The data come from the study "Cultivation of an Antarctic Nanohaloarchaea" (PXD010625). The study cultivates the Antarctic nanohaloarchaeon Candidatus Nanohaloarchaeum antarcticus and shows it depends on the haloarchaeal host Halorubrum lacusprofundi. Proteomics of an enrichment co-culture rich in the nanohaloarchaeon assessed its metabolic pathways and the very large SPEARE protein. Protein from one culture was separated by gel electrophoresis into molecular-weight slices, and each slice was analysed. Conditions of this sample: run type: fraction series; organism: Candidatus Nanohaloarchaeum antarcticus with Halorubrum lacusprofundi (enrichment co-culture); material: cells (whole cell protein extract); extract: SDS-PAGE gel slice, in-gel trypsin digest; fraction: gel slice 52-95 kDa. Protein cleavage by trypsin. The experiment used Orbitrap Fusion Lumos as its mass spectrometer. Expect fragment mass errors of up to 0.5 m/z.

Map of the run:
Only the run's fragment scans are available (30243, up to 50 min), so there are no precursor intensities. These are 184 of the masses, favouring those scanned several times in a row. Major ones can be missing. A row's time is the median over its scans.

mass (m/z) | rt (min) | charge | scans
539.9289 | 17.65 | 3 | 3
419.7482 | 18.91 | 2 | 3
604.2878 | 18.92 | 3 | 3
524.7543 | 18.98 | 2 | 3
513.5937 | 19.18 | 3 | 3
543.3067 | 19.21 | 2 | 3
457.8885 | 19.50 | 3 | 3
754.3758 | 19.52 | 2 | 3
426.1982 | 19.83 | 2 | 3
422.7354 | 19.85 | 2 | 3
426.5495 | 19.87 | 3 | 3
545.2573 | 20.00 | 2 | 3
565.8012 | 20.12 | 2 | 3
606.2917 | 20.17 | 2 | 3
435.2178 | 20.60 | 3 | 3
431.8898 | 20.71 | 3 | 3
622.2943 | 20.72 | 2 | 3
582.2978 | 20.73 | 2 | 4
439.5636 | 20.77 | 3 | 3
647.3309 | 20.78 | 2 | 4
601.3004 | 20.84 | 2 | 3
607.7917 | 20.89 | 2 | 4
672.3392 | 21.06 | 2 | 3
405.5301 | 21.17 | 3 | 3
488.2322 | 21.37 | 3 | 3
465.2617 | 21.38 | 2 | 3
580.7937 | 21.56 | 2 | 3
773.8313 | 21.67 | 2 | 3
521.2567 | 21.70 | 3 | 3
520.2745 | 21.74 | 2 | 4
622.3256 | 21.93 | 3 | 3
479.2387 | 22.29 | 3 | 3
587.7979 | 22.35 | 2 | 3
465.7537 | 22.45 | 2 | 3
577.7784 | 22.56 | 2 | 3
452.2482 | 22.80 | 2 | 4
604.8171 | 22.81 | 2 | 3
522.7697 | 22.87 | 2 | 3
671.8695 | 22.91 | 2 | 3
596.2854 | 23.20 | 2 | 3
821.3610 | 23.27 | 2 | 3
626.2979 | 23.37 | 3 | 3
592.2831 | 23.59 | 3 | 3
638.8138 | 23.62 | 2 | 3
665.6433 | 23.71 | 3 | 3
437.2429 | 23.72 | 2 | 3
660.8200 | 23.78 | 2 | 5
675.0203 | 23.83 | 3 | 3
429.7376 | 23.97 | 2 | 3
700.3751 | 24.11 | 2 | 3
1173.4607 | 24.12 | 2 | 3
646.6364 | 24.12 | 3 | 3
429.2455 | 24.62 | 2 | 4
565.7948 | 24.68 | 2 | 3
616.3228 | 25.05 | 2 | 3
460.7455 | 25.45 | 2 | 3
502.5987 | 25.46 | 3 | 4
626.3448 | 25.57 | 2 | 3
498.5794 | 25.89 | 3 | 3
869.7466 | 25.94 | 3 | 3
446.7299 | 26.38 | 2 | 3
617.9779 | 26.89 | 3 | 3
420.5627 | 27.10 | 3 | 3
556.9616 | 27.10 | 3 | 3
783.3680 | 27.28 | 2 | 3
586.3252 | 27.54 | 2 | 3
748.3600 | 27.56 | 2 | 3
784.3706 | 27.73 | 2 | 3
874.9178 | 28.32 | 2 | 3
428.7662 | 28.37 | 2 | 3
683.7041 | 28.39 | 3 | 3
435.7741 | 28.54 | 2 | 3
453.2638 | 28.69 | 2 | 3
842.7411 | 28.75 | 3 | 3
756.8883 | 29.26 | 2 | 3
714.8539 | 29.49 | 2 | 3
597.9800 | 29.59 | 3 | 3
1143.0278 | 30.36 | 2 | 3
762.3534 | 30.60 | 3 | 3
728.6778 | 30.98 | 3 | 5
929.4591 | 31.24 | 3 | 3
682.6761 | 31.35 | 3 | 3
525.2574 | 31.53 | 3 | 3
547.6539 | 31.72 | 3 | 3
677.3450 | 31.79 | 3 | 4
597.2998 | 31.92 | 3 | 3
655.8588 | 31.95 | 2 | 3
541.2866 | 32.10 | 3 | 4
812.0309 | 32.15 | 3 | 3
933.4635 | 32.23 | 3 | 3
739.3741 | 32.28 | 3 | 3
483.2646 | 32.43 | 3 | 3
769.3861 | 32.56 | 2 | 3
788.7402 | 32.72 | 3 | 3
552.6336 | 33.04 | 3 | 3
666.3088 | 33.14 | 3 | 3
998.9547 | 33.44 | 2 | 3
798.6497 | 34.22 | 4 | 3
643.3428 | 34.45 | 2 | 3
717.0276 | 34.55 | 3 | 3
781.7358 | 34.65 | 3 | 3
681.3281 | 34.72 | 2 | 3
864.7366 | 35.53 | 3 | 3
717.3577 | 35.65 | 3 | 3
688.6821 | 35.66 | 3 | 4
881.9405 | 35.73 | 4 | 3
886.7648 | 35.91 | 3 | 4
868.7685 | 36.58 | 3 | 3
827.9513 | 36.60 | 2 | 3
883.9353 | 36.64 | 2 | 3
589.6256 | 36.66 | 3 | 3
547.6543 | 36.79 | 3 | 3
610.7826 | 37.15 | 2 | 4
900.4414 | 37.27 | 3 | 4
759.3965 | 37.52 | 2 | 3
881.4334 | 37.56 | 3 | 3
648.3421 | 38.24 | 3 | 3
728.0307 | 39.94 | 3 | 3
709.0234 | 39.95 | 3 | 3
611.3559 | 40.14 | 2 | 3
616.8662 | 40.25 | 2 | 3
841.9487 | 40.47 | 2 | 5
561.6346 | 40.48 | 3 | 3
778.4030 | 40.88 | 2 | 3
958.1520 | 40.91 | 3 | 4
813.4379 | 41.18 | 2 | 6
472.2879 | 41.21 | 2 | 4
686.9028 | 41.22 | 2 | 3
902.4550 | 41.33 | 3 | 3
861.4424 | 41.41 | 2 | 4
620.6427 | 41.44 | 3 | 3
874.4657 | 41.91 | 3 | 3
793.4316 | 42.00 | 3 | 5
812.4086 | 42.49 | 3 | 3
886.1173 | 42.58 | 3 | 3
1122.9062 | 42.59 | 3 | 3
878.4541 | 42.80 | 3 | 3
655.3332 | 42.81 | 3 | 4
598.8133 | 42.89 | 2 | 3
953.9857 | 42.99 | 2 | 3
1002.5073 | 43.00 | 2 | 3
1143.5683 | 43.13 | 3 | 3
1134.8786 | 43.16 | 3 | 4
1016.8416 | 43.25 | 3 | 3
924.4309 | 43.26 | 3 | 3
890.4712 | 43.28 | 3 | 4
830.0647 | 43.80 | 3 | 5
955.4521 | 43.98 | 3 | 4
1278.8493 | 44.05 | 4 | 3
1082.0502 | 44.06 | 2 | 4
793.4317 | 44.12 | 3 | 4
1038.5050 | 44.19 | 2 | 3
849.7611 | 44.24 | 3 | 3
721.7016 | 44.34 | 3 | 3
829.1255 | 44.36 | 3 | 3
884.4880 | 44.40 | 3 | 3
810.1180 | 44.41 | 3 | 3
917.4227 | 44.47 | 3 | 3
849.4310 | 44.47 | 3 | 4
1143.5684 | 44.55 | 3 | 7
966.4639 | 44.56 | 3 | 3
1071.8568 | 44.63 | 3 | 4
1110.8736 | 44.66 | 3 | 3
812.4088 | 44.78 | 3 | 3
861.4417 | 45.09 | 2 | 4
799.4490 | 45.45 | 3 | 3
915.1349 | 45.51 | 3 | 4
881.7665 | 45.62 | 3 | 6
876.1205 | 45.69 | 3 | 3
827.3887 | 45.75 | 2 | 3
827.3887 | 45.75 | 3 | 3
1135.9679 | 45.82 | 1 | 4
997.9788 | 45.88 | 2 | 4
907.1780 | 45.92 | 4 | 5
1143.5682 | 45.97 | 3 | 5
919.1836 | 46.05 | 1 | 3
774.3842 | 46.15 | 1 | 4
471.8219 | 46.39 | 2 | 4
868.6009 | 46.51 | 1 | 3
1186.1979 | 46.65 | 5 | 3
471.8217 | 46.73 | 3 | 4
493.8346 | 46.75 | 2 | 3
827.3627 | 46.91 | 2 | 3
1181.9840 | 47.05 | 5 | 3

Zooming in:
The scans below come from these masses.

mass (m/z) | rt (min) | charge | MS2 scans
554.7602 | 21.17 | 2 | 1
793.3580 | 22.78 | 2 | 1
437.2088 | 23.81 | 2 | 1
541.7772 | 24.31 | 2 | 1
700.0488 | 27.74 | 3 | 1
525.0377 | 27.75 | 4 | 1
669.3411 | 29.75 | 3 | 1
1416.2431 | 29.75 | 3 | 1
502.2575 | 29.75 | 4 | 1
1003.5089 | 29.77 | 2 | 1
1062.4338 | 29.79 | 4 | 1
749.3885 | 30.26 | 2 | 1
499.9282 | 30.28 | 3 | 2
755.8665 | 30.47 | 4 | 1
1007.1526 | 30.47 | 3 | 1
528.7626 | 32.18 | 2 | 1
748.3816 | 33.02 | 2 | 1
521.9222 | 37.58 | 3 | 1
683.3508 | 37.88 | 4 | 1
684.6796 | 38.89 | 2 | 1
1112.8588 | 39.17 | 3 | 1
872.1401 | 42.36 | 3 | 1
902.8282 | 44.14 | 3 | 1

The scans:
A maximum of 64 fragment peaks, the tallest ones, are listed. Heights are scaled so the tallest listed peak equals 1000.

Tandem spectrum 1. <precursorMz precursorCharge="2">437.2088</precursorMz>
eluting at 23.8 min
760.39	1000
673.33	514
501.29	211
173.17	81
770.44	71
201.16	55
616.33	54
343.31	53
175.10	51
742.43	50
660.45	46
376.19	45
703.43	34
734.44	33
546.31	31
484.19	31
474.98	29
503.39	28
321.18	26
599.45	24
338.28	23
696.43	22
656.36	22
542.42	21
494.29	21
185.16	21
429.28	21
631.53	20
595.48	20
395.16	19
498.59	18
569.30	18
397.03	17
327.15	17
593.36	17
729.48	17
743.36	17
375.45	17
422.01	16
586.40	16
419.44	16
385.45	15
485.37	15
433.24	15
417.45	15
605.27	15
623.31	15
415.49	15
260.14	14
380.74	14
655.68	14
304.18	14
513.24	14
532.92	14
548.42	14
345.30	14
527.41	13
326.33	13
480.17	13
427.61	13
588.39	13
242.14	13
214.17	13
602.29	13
Potential peptides:
* LSGDYYR	0.99
Peak assignments: 173.17 (a2) | 175.10 (y1) | 201.16 (b2) | 321.18 (y2-NH3) | 338.28 (y2) | 484.19 (y3-NH3) | 501.29 (y3) | 616.33 (y4) | 656.36 (y5-NH3) | 673.33 (y5) | 742.43 (y6-H2O) | 760.39 (y6)

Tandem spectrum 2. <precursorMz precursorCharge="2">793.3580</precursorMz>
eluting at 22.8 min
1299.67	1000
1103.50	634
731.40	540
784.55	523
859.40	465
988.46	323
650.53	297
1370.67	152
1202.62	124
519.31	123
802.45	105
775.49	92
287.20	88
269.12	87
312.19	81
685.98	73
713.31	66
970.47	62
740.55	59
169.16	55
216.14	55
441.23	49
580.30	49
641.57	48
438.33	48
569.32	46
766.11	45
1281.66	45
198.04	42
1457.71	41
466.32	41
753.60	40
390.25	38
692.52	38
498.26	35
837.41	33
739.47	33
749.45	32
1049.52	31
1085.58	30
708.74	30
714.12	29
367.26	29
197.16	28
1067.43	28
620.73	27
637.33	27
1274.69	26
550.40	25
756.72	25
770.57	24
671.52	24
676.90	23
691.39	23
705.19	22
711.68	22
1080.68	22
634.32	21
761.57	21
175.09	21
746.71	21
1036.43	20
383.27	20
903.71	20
Potential peptides:
* QSAPVDEGAPDESAGR	0.99
Peak assignments: 175.09 (y1) | 216.14 (b2) | 269.12 (b3-H2O) | 287.20 (b3) | 367.26 (b4-NH3) | 390.25 (y4) | 466.32 (b5-NH3) | 519.31 (y5) | 580.30 (b6-H2O) | 634.32 (y6) | 650.53 (y13^2) | 685.98 (y14^2) | 713.31 (y7-H2O) | 714.12 (y7-H2O M+1) | 731.40 (y7) | 784.55 (parent-H2O^2) | 802.45 (y8) | 837.41 (b9-H2O) | 859.40 (y9) | 970.47 (y10-H2O) | 988.46 (y10) | 1049.52 (b11-H2O) | 1067.43 (b11) | 1085.58 (y11-H2O) | 1103.50 (y11) | 1202.62 (y12) | 1281.66 (y13-H2O) | 1299.67 (y13) | 1370.67 (y14) | 1457.71 (y15)

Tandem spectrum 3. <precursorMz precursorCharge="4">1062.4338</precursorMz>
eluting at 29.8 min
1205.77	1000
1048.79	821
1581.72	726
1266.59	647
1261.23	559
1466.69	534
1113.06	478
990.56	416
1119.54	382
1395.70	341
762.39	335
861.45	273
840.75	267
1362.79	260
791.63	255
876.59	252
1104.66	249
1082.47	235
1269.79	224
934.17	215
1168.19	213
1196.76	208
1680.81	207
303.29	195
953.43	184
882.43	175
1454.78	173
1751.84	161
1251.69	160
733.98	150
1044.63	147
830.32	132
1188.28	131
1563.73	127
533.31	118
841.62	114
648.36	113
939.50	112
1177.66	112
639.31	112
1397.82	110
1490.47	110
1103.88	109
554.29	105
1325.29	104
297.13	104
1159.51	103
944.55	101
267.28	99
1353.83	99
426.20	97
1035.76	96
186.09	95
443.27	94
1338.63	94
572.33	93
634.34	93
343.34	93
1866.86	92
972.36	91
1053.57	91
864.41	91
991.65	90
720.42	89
Potential peptides: not identified

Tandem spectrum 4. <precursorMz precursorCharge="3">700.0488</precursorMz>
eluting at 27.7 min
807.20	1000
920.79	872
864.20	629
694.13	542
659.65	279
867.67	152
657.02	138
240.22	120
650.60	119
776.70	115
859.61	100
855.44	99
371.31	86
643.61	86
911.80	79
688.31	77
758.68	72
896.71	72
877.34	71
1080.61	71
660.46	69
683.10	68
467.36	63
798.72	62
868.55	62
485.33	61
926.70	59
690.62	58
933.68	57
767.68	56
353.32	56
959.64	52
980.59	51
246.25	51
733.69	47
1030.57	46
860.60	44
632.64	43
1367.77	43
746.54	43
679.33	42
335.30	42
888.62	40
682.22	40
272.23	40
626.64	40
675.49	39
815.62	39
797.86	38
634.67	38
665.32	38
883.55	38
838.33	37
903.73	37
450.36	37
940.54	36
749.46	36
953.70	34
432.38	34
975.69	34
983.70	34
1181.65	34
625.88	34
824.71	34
Potential peptides:
* EKLNPDDRVAVNNSLSVVK as its M+1 isotope	0.99
Peak assignments: 240.22 (b2-H2O) | 246.25 (y2) | 353.32 (b3-H2O) | 371.31 (b3) | 432.38 (y4) | 467.36 (b4-H2O) | 485.33 (b4) | 643.61 (y12^2) | 657.02 (y18^3) | 679.33 (b6-H2O) | 694.13 (parent-H2O^3) | 746.54 (y7) | 758.68 (y14^2) | 776.70 (b14^2) | 807.20 (y15^2) | 855.44 (y16-NH3^2 or y16-H2O^2) | 864.20 (y16^2) | 920.79 (y17^2) | 926.70 (b17^2) | 959.64 (y9) | 1030.57 (y10)

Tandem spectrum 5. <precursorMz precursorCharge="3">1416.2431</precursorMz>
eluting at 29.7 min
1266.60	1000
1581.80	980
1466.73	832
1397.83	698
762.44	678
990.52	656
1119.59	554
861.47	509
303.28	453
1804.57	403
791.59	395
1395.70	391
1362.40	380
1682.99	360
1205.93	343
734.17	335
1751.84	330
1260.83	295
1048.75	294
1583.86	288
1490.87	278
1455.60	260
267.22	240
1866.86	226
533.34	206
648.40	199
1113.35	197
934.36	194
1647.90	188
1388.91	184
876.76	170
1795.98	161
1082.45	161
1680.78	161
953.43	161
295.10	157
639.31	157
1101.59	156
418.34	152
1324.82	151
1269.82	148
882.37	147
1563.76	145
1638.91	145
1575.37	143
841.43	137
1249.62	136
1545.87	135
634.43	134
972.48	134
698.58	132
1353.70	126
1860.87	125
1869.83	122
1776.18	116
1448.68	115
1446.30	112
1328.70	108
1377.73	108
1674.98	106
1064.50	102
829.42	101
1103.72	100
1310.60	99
Potential peptides: none found

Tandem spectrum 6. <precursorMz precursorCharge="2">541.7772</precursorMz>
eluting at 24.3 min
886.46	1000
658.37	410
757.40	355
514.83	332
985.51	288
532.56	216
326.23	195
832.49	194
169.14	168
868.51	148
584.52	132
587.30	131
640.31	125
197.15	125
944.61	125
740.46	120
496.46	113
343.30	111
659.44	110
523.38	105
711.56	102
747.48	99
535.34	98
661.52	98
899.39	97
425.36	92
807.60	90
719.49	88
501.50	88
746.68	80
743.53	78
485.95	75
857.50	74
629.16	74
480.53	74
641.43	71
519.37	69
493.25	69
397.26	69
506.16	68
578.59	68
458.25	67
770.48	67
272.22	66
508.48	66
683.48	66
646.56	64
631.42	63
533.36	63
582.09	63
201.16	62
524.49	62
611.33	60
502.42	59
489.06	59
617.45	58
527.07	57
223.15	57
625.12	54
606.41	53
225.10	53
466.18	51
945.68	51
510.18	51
Potential peptides:
* PVEVAEDAPR	0.99
Peak assignments: 169.14 (a2) | 197.15 (b2) | 272.22 (y2) | 326.23 (b3) | 343.30 (y3) | 397.26 (a4) | 425.36 (b4) | 458.25 (y4) | 493.25 (y9^2) | 496.46 (b5) | 587.30 (y5) | 640.31 (y6-H2O) | 658.37 (y6) | 659.44 (y6 M+1) | 740.46 (b7) | 757.40 (y7) | 868.51 (y8-H2O) | 886.46 (y8) | 985.51 (y9)

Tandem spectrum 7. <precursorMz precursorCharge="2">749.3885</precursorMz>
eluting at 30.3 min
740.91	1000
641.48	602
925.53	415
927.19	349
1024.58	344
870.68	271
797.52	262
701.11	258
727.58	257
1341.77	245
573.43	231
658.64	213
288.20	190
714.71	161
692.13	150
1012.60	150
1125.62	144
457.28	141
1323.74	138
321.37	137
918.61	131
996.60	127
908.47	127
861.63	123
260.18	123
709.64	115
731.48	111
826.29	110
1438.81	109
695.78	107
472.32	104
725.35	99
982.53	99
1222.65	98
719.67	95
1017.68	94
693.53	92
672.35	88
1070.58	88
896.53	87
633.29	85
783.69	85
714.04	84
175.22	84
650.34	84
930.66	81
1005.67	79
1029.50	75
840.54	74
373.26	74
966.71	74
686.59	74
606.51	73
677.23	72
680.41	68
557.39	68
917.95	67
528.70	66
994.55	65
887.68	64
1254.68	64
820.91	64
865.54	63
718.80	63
Potential peptides:
* RSELFYEVPTTR	0.99
Peak assignments: 175.22 (y1) | 373.26 (b3) | 457.28 (y4-NH3) | 573.43 (y5) | 633.29 (b5) | 865.54 (y7) | 908.47 (b7-NH3) | 925.53 (b7) | 994.55 (y8-H2O) | 996.60 (a8) | 1012.60 (y8) | 1024.58 (b8) | 1125.62 (y9) | 1222.65 (b10) | 1254.68 (y10) | 1323.74 (b11) | 1341.77 (y11)

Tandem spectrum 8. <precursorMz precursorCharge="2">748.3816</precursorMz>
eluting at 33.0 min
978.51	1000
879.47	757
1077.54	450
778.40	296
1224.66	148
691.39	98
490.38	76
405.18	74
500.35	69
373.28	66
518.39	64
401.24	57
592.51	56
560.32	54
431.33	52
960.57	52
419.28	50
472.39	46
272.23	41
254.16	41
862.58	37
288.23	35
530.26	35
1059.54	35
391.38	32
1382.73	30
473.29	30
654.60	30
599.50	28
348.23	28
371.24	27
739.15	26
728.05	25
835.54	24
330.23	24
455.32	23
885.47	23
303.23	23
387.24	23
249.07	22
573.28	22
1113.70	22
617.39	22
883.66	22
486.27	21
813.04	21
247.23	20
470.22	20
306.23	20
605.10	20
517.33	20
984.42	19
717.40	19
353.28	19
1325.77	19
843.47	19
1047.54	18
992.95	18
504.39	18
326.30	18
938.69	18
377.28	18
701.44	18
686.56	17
Potential peptides:
* LGTFVVTSMEQGAR	0.99
Peak assignments: 254.16 (b3-H2O) | 272.23 (b3) | 303.23 (y3) | 391.38 (a4) | 401.24 (b4-H2O) | 419.28 (b4) | 431.33 (y4) | 490.38 (a5) | 500.35 (b5-H2O) | 518.39 (b5) | 560.32 (y5) | 599.50 (b6-H2O) | 617.39 (b6) | 691.39 (y6) | 778.40 (y7) | 879.47 (y8) | 960.57 (y9-H2O) | 978.51 (y9) | 1047.54 (b10-H2O) | 1059.54 (y10-H2O) | 1077.54 (y10) | 1224.66 (y11) | 1382.73 (y13)

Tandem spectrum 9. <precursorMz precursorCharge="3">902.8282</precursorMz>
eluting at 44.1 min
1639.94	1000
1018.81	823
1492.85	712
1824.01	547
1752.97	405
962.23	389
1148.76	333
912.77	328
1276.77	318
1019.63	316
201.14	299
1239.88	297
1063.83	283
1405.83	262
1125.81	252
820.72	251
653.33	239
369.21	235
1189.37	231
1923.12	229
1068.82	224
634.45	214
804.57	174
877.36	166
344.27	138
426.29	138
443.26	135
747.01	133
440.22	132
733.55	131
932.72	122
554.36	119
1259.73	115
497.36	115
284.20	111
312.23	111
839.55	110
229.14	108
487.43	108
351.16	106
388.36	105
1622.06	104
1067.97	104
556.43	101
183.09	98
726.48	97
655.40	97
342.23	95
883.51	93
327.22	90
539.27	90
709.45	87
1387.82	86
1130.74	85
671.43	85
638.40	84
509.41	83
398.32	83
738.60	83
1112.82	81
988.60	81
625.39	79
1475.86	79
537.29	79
Potential peptides:
* EVTGANVLVAIFSEQESQAVFVLKK	0.99
Peak assignments: 201.14 (a2) | 229.14 (b2) | 312.23 (b3-H2O) | 369.21 (b4-H2O) | 388.36 (y3) | 440.22 (b5-H2O) | 487.43 (y4) | 554.36 (b6-H2O) | 634.45 (y5) | 653.33 (b7-H2O) | 671.43 (b7) | 733.55 (y6) | 747.01 (y13^2) | 804.57 (y7) | 820.72 (y14^2) | 877.36 (y15^2) | 883.51 (b9) | 912.77 (y16^2) | 932.72 (y8) | 962.23 (y17^2) | 1018.81 (y18^2) | 1019.63 (y9) | 1067.97 (y19^2) | 1130.74 (y10-H2O) | 1148.76 (y10) | 1189.37 (y22^2) | 1239.88 (y23^2) | 1259.73 (y11-NH3) | 1276.77 (y11) | 1387.82 (y12-H2O) | 1405.83 (y12) | 1475.86 (y13-NH3) | 1492.85 (y13) | 1639.94 (y14) | 1752.97 (y15) | 1824.01 (y16) | 1923.12 (y17)

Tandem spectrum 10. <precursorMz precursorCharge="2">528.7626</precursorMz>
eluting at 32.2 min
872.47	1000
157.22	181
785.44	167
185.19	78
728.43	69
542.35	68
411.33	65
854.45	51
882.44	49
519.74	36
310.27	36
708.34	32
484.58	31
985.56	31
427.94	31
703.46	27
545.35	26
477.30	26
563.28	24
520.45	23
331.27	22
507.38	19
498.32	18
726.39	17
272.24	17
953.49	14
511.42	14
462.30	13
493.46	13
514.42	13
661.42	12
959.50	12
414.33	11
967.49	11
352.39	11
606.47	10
Potential peptides:
* ALSGWMTYK	0.99
Peak assignments: 157.22 (a2) | 185.19 (b2) | 272.24 (b3) | 310.27 (y2) | 411.33 (y3) | 427.94 (y7-H2O^2) | 519.74 (parent-H2O^2) | 542.35 (y4) | 728.43 (y5) | 785.44 (y6) | 854.45 (y7-H2O) | 872.47 (y7) | 882.44 (a8) | 967.49 (y8-H2O) | 985.56 (y8)

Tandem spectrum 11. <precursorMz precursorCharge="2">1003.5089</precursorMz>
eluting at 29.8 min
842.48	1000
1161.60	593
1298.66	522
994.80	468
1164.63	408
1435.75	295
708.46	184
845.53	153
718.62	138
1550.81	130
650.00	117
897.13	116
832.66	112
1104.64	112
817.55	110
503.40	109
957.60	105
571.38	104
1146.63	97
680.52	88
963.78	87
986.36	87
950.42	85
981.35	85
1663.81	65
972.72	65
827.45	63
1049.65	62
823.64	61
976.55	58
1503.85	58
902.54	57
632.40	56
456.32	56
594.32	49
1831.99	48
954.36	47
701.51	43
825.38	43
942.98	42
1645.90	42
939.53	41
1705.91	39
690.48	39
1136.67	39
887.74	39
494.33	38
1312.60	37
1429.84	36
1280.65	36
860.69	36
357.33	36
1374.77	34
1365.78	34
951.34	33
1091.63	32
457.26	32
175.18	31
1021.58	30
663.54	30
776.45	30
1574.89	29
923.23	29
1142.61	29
Potential peptides:
* TLKLDHHGFDPLEAAGER	0.99
Peak assignments: 175.18 (y1) | 456.32 (b4) | 503.40 (y5) | 571.38 (b5) | 632.40 (y6) | 650.00 (y12^2) | 680.52 (a6) | 690.48 (b6-H2O) | 708.46 (b6) | 718.62 (y13^2) | 817.55 (a7) | 825.38 (y8-NH3) | 827.45 (b7-H2O) | 832.66 (y15^2) | 842.48 (y8) | 845.53 (b7) | 902.54 (b8) | 939.53 (y9-H2O) | 957.60 (y9) | 994.80 (parent-H2O^2) | 1021.58 (a9) | 1049.65 (b9) | 1104.64 (y10) | 1136.67 (a10) | 1146.63 (b10-H2O) | 1161.60 (y11) | 1164.63 (b10) | 1280.65 (y12-H2O) | 1298.66 (y12) | 1374.77 (b12) | 1435.75 (y13) | 1503.85 (b13) | 1550.81 (y14) | 1574.89 (b14) | 1645.90 (b15) | 1663.81 (y15) | 1831.99 (b17)

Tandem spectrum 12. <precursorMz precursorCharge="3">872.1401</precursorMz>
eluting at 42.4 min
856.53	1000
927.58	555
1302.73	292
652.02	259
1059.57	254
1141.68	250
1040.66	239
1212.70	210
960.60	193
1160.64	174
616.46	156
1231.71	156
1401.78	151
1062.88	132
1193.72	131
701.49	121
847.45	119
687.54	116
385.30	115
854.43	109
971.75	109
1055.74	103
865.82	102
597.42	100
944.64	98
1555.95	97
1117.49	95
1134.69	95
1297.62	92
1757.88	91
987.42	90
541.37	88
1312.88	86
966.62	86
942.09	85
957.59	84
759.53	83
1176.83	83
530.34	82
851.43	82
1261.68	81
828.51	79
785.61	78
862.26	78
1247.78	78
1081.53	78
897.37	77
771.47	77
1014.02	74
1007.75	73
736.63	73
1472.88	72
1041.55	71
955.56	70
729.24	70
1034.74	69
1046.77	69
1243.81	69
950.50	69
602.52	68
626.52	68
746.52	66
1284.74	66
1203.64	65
Potential peptides:
* EFAERDVLVGDAVATLAPAFGVPLR as its M+1 isotope	0.99
Peak assignments: 385.30 (y3) | 530.34 (b9^2) | 541.37 (y5) | 616.46 (b11^2) | 652.02 (b12^2) | 701.49 (b13^2) | 759.53 (y7) | 847.45 (b7) | 856.53 (y8) | 865.82 (parent-H2O^3) | 927.58 (y9) | 960.60 (b8) | 1040.66 (y10) | 1059.57 (b9) | 1141.68 (y11) | 1160.64 (y23-NH3^2 or y23-H2O^2) | 1203.64 (a11) | 1212.70 (y12) | 1231.71 (b11) | 1284.74 (b12-H2O) | 1302.73 (b12) | 1401.78 (b13) | 1472.88 (b14) | 1757.88 (b17)

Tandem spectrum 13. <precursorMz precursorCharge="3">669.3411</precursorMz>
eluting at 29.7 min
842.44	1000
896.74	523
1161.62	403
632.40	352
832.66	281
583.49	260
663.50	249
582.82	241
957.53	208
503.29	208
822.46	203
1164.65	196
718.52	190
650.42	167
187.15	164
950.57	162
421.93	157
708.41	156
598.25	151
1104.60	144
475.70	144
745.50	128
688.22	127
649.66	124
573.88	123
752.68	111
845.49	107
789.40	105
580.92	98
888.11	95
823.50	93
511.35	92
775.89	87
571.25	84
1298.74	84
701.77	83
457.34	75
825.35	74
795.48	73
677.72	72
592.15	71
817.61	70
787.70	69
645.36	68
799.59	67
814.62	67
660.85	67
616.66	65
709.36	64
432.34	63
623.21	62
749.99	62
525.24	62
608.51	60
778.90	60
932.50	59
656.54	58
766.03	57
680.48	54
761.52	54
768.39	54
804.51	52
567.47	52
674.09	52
The same neutral mass as scan 11, in a different charge state and at about the same time. Recurring here: scan 11's y6, y8, y9, y10, y11, y12, y13^2 and y15^2.
Potential peptides:
* TLKLDHHGFDPLEAAGER	0.99
Peak assignments: 187.15 (a2) | 432.34 (y4) | 503.29 (y5) | 573.88 (b10-H2O^2) | 582.82 (b10^2) | 598.25 (y16^3) | 632.40 (y6) | 663.50 (parent-H2O^3) | 680.48 (a6) | 688.22 (b12^2) | 708.41 (b6) | 718.52 (y13^2) | 745.50 (y7) | 752.68 (b13^2) | 775.89 (y14^2) | 814.62 (b15-H2O^2) | 817.61 (a7) | 832.66 (y15^2) | 842.44 (y8) | 845.49 (b7) | 896.74 (y16^2) | 957.53 (y9) | 1104.60 (y10) | 1161.62 (y11) | 1164.65 (b10) | 1298.74 (y12)

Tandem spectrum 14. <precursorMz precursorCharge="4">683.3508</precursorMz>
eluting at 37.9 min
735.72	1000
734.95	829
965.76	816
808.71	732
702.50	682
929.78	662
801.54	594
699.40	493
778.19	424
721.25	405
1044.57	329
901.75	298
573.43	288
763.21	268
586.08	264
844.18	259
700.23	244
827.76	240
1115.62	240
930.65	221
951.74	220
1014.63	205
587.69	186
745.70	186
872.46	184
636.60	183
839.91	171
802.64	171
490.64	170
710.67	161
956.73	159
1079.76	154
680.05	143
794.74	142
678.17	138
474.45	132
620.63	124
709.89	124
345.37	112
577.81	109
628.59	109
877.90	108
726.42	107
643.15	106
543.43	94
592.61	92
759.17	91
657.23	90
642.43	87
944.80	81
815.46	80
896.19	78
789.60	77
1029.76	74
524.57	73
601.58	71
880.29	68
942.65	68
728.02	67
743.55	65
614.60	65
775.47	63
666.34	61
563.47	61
Potential peptides:
* RVDTDRLQADINAFADGAVEVEGLR	0.99
Peak assignments: 345.37 (y3) | 474.45 (y4) | 573.43 (y5) | 586.08 (b10^2) | 642.43 (b11^2) | 699.40 (b12^2) | 702.50 (y6) | 734.95 (b13^2) | 743.55 (b6) | 801.54 (y7) | 802.64 (y7 M+1) | 808.71 (b14^2) | 844.18 (b15^2) | 872.46 (y8) | 901.75 (b16^2) | 929.78 (y9 or b17^2) | 965.76 (b18^2) | 1044.57 (y10) | 1079.76 (b20^2) | 1115.62 (y11)

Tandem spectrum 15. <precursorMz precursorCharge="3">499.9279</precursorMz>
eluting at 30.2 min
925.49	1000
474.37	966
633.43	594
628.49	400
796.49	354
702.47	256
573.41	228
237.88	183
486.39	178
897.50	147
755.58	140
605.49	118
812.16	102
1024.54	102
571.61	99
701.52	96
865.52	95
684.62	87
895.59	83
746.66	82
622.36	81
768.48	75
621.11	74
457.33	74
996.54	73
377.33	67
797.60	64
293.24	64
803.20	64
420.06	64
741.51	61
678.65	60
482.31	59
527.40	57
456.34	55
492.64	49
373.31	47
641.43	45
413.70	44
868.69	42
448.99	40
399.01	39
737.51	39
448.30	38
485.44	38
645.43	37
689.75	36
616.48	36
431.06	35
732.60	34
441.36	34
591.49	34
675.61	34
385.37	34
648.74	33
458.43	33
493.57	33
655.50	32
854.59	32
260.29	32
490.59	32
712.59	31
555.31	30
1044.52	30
Same neutral mass as scan 7, in a different charge state and at about the same time. Recurring here: scan 7's b3, b5, b7, b8, y5 and y7.
Potential peptides:
* RSELFYEVPTTR	0.99
Peak assignments: 237.88 (y4^2) | 373.31 (b3) | 377.33 (y3) | 456.34 (y4-H2O) | 457.33 (y4-NH3) | 474.37 (y4) | 486.39 (b4) | 573.41 (y5) | 605.49 (a5) | 633.43 (b5) | 702.47 (y6) | 796.49 (b6) | 797.60 (b6 M+1) | 865.52 (y7) | 897.50 (a7) | 925.49 (b7) | 1024.54 (b8)

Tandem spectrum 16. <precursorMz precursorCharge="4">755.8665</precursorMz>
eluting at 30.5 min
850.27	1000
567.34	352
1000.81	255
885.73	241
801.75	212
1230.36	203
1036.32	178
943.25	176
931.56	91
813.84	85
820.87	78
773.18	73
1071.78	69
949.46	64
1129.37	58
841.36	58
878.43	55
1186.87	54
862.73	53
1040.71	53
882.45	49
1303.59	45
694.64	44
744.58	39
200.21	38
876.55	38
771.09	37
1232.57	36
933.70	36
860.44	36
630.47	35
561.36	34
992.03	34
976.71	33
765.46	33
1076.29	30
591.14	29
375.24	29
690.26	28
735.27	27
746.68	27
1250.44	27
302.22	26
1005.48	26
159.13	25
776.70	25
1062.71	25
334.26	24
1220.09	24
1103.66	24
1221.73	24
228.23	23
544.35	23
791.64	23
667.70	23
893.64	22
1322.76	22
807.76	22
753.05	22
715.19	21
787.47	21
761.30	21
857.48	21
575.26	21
Potential peptides:
* QVFWSDDAADDAPGGVERPLKATSETTR as its M+1 isotope	0.99
Peak assignments: 159.13 (immonium W) | 200.21 (a2) | 228.23 (b2) | 375.24 (b3) | 544.35 (b4-NH3) | 561.36 (b4) | 567.34 (y16^3) | 575.26 (y5-H2O) | 765.46 (y7) | 773.18 (y14^2) | 801.75 (y15^2) | 850.27 (y16^2) | 860.44 (b7-H2O) | 878.43 (b7) | 885.73 (y17^2) | 893.64 (y8) | 931.56 (y26^3 or b8-H2O) | 943.25 (y18^2) | 949.46 (b8) | 1000.81 (y19^2) | 1036.32 (y20^2) | 1071.78 (y21^2) | 1103.66 (y10) | 1129.37 (y22^2) | 1186.87 (y23^2) | 1230.36 (y24^2) | 1232.57 (b11-H2O) | 1250.44 (b11) | 1303.59 (b12-H2O)

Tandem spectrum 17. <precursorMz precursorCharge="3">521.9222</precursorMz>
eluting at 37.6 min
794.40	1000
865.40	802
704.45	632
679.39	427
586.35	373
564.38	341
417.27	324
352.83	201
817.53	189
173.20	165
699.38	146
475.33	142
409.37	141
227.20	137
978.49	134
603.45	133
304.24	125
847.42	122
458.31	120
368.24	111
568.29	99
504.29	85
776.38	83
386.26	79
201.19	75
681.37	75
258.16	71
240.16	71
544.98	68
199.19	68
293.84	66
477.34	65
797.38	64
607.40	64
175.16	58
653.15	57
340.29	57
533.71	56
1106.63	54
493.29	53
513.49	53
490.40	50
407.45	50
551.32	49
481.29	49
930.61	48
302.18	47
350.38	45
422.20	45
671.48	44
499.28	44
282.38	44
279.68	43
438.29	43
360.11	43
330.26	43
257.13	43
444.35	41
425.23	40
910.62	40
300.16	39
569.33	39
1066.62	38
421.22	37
Potential peptides:
* SIEQQLADDFIER	0.90
Peak assignments: 173.20 (a2) | 175.16 (y1) | 201.19 (b2) | 302.18 (a3) | 304.24 (y2) | 330.26 (b3) | 340.29 (y5^2) | 350.38 (b6^2) | 417.27 (y3) | 458.31 (b4) | 564.38 (y4) | 568.29 (b5-H2O) | 586.35 (b5) | 679.39 (y5) | 681.37 (b6-H2O) | 699.38 (b6) | 776.38 (y6-H2O) | 794.40 (y6) | 847.42 (y7-H2O) | 865.40 (y7) | 978.49 (y8) | 1106.63 (y9)

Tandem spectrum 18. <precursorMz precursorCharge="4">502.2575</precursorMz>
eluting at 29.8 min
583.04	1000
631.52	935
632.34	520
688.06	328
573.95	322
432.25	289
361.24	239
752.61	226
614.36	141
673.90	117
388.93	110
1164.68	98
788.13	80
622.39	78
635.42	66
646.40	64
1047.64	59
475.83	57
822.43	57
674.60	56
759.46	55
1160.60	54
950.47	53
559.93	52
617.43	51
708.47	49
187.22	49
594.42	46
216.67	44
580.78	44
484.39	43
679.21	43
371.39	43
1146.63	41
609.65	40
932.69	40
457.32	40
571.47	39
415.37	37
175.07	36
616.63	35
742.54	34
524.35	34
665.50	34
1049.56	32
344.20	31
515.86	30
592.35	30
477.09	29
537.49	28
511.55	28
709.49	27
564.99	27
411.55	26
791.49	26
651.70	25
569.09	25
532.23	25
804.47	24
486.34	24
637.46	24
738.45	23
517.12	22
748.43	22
Same neutral mass as scan 13, at another charge and at about the same time. The peaks in common include that scan's b6, b10, b10^2, b12^2, b13^2 and y4.
Potential peptides:
* TLKLDHHGFDPLEAAGER	0.99
Peak assignments: 175.07 (y1) | 187.22 (a2) | 344.20 (y3-NH3) | 361.24 (y3) | 388.93 (b10^3) | 432.25 (y4) | 571.47 (b5) | 573.95 (b10-H2O^2) | 583.04 (b10^2) | 614.36 (y6-H2O) | 631.52 (b11^2) | 688.06 (b12^2) | 708.47 (b6) | 709.49 (b6 M+1) | 752.61 (b13^2) | 788.13 (b14^2) | 1049.56 (b9) | 1146.63 (b10-H2O) | 1164.68 (b10)

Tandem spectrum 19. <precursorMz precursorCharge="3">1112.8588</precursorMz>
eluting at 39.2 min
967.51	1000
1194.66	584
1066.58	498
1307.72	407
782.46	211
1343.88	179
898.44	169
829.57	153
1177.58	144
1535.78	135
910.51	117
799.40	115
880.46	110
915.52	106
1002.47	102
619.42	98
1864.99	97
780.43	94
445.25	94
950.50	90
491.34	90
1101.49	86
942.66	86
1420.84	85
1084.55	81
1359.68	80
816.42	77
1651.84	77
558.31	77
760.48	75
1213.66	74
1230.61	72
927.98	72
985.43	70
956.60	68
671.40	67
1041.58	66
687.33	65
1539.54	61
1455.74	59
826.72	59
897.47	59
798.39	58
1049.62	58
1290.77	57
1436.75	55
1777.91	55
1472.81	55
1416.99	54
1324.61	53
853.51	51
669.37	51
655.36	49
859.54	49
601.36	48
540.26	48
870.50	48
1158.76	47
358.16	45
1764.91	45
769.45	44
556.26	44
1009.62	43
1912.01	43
Potential peptides:
* ELNEDNTVWEEISGGQDIIQVGQYQTQSR	0.99
Peak assignments: 491.34 (y4) | 619.42 (y5) | 687.33 (a6) | 780.43 (b13^2) | 782.46 (y6) | 798.39 (b7-H2O) | 799.40 (b7-NH3) | 816.42 (b7) | 880.46 (y16-H2O^2) | 897.47 (b8-H2O) | 898.44 (b8-NH3) | 910.51 (y7) | 915.52 (b8) | 967.51 (y8) | 1049.62 (y9-NH3) | 1066.58 (y9) | 1084.55 (b9-NH3) | 1101.49 (b9) | 1177.58 (y10-NH3) | 1194.66 (y10) | 1213.66 (b10-NH3) | 1230.61 (b10) | 1290.77 (y11-NH3) | 1307.72 (y11) | 1420.84 (y12) | 1455.74 (b12-NH3) | 1472.81 (b12) | 1535.78 (y13) | 1777.91 (y16) | 1864.99 (y17)

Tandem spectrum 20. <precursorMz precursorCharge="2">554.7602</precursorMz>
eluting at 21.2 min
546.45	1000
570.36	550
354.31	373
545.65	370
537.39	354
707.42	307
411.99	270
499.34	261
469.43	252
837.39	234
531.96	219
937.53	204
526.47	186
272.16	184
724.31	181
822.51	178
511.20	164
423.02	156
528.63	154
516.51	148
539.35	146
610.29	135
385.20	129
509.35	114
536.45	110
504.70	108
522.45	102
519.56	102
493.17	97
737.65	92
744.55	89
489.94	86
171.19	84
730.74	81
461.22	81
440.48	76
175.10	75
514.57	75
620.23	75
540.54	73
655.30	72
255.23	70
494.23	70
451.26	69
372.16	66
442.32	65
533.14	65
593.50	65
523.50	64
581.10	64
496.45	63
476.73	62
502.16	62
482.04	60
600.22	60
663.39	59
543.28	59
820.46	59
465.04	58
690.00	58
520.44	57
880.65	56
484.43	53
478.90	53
Potential peptides:
* GNDDHANLPR	0.99
Peak assignments: 175.10 (y1) | 255.23 (y2-NH3) | 272.16 (y2) | 354.31 (y6^2) | 385.20 (y3 or b4-NH3) | 411.99 (y7^2) | 469.43 (y8^2) | 499.34 (y4) | 511.20 (a5) | 526.47 (y9^2) | 539.35 (b5) | 545.65 (parent-H2O^2) | 570.36 (y5) | 610.29 (b6) | 707.42 (y6) | 724.31 (b7) | 820.46 (b8-NH3) | 822.51 (y7) | 837.39 (b8) | 937.53 (y8)

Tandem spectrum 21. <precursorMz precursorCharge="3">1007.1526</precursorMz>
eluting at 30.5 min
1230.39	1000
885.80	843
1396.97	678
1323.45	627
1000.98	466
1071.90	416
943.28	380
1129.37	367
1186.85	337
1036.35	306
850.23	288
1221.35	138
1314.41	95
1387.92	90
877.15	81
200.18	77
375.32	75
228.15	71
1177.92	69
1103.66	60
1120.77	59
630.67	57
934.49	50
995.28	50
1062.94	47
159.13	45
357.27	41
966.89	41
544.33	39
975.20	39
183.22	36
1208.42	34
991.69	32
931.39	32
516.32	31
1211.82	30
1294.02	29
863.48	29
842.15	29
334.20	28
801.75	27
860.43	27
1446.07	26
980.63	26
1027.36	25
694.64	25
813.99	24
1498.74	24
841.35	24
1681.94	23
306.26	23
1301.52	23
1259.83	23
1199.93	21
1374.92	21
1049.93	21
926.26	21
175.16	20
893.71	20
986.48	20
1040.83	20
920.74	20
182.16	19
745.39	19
Potential peptides:
* QVFWSDDAADDAPGGVERPLKATSETTR	0.99
Peak assignments: 159.13 (immonium W) | 175.16 (y1) | 200.18 (a2) | 228.15 (b2) | 357.27 (b3-H2O) | 375.32 (b3) | 544.33 (b4-NH3) | 745.39 (b6-H2O) | 801.75 (y15^2) | 850.23 (y16^2) | 860.43 (b7-H2O) | 885.80 (y17^2) | 943.28 (y18^2) | 991.69 (y19-H2O^2) | 1000.98 (y19^2) | 1036.35 (y20^2) | 1071.90 (y21^2) | 1103.66 (y10) | 1129.37 (y22^2) | 1186.85 (y23^2) | 1221.35 (y24-H2O^2) | 1230.39 (y24^2) | 1259.83 (y11) | 1314.41 (y25-H2O^2) | 1323.45 (y25^2) | 1387.92 (y26-H2O^2) | 1396.97 (y26^2) | 1681.94 (y16-NH3)

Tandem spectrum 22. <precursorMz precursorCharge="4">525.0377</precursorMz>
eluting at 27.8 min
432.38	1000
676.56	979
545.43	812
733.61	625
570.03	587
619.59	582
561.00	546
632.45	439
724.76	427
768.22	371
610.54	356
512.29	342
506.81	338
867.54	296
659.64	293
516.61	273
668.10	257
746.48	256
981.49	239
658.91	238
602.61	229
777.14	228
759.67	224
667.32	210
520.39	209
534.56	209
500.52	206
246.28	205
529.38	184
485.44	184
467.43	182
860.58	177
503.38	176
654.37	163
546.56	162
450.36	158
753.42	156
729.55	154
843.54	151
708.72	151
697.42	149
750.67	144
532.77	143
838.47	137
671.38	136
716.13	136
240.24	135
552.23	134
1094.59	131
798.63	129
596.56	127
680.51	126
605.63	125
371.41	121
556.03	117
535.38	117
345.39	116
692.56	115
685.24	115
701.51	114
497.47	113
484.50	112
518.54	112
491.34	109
Potential peptides:
* EKLNPDDRVAVNNSLSVVK	0.99
Peak assignments: 240.24 (b2-H2O) | 246.28 (y2) | 345.39 (y3) | 371.41 (b3) | 432.38 (y4) | 485.44 (b4) | 534.56 (b9^2) | 545.43 (y5) | 546.56 (y5 M+1) | 561.00 (b10-H2O^2) | 570.03 (b10^2) | 610.54 (b11-H2O^2) | 619.59 (b11^2) | 632.45 (y6) | 676.56 (b12^2) | 697.42 (b6) | 733.61 (b13^2) | 746.48 (y7) | 768.22 (b14-H2O^2) | 777.14 (b14^2) | 843.54 (y8-NH3) | 860.58 (y8)

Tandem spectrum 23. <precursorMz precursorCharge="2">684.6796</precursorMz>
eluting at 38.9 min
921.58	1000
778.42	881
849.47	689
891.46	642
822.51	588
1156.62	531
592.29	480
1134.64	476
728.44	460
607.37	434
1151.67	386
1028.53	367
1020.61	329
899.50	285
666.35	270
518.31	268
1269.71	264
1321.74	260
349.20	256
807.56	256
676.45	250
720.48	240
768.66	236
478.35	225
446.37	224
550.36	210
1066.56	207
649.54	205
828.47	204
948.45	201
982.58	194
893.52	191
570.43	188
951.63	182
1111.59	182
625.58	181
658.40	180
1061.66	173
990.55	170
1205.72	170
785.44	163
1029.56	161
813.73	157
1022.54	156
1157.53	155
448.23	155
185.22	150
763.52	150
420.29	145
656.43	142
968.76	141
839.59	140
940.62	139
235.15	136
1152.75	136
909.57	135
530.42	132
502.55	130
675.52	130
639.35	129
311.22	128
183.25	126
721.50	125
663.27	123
Potential peptides: no confident match

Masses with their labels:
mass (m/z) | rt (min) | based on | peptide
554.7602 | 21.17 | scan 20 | GNDDHANLPR
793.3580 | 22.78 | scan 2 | QSAPVDEGAPDESAGR
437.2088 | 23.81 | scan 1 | LSGDYYR
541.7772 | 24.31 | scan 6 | PVEVAEDAPR
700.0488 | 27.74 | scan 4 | EKLNPDDRVAVNNSLSVVK as its M+1 isotope
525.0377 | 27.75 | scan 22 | EKLNPDDRVAVNNSLSVVK
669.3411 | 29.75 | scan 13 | TLKLDHHGFDPLEAAGER
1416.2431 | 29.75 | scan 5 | unassigned
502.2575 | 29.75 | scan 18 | TLKLDHHGFDPLEAAGER
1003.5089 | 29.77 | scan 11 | TLKLDHHGFDPLEAAGER
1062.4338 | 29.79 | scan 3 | unassigned
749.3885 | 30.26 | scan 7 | RSELFYEVPTTR
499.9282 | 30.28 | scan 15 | RSELFYEVPTTR
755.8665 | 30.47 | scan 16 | QVFWSDDAADDAPGGVERPLKATSETTR as its M+1 isotope
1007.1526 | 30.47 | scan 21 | QVFWSDDAADDAPGGVERPLKATSETTR
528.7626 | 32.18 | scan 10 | ALSGWMTYK
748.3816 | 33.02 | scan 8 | LGTFVVTSMEQGAR
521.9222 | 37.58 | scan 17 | SIEQQLADDFIER
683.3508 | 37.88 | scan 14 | RVDTDRLQADINAFADGAVEVEGLR
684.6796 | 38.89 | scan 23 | unassigned
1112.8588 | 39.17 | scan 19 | ELNEDNTVWEEISGGQDIIQVGQYQTQSR
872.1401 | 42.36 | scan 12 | EFAERDVLVGDAVATLAPAFGVPLR as its M+1 isotope
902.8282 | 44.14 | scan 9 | EVTGANVLVAIFSEQESQAVFVLKK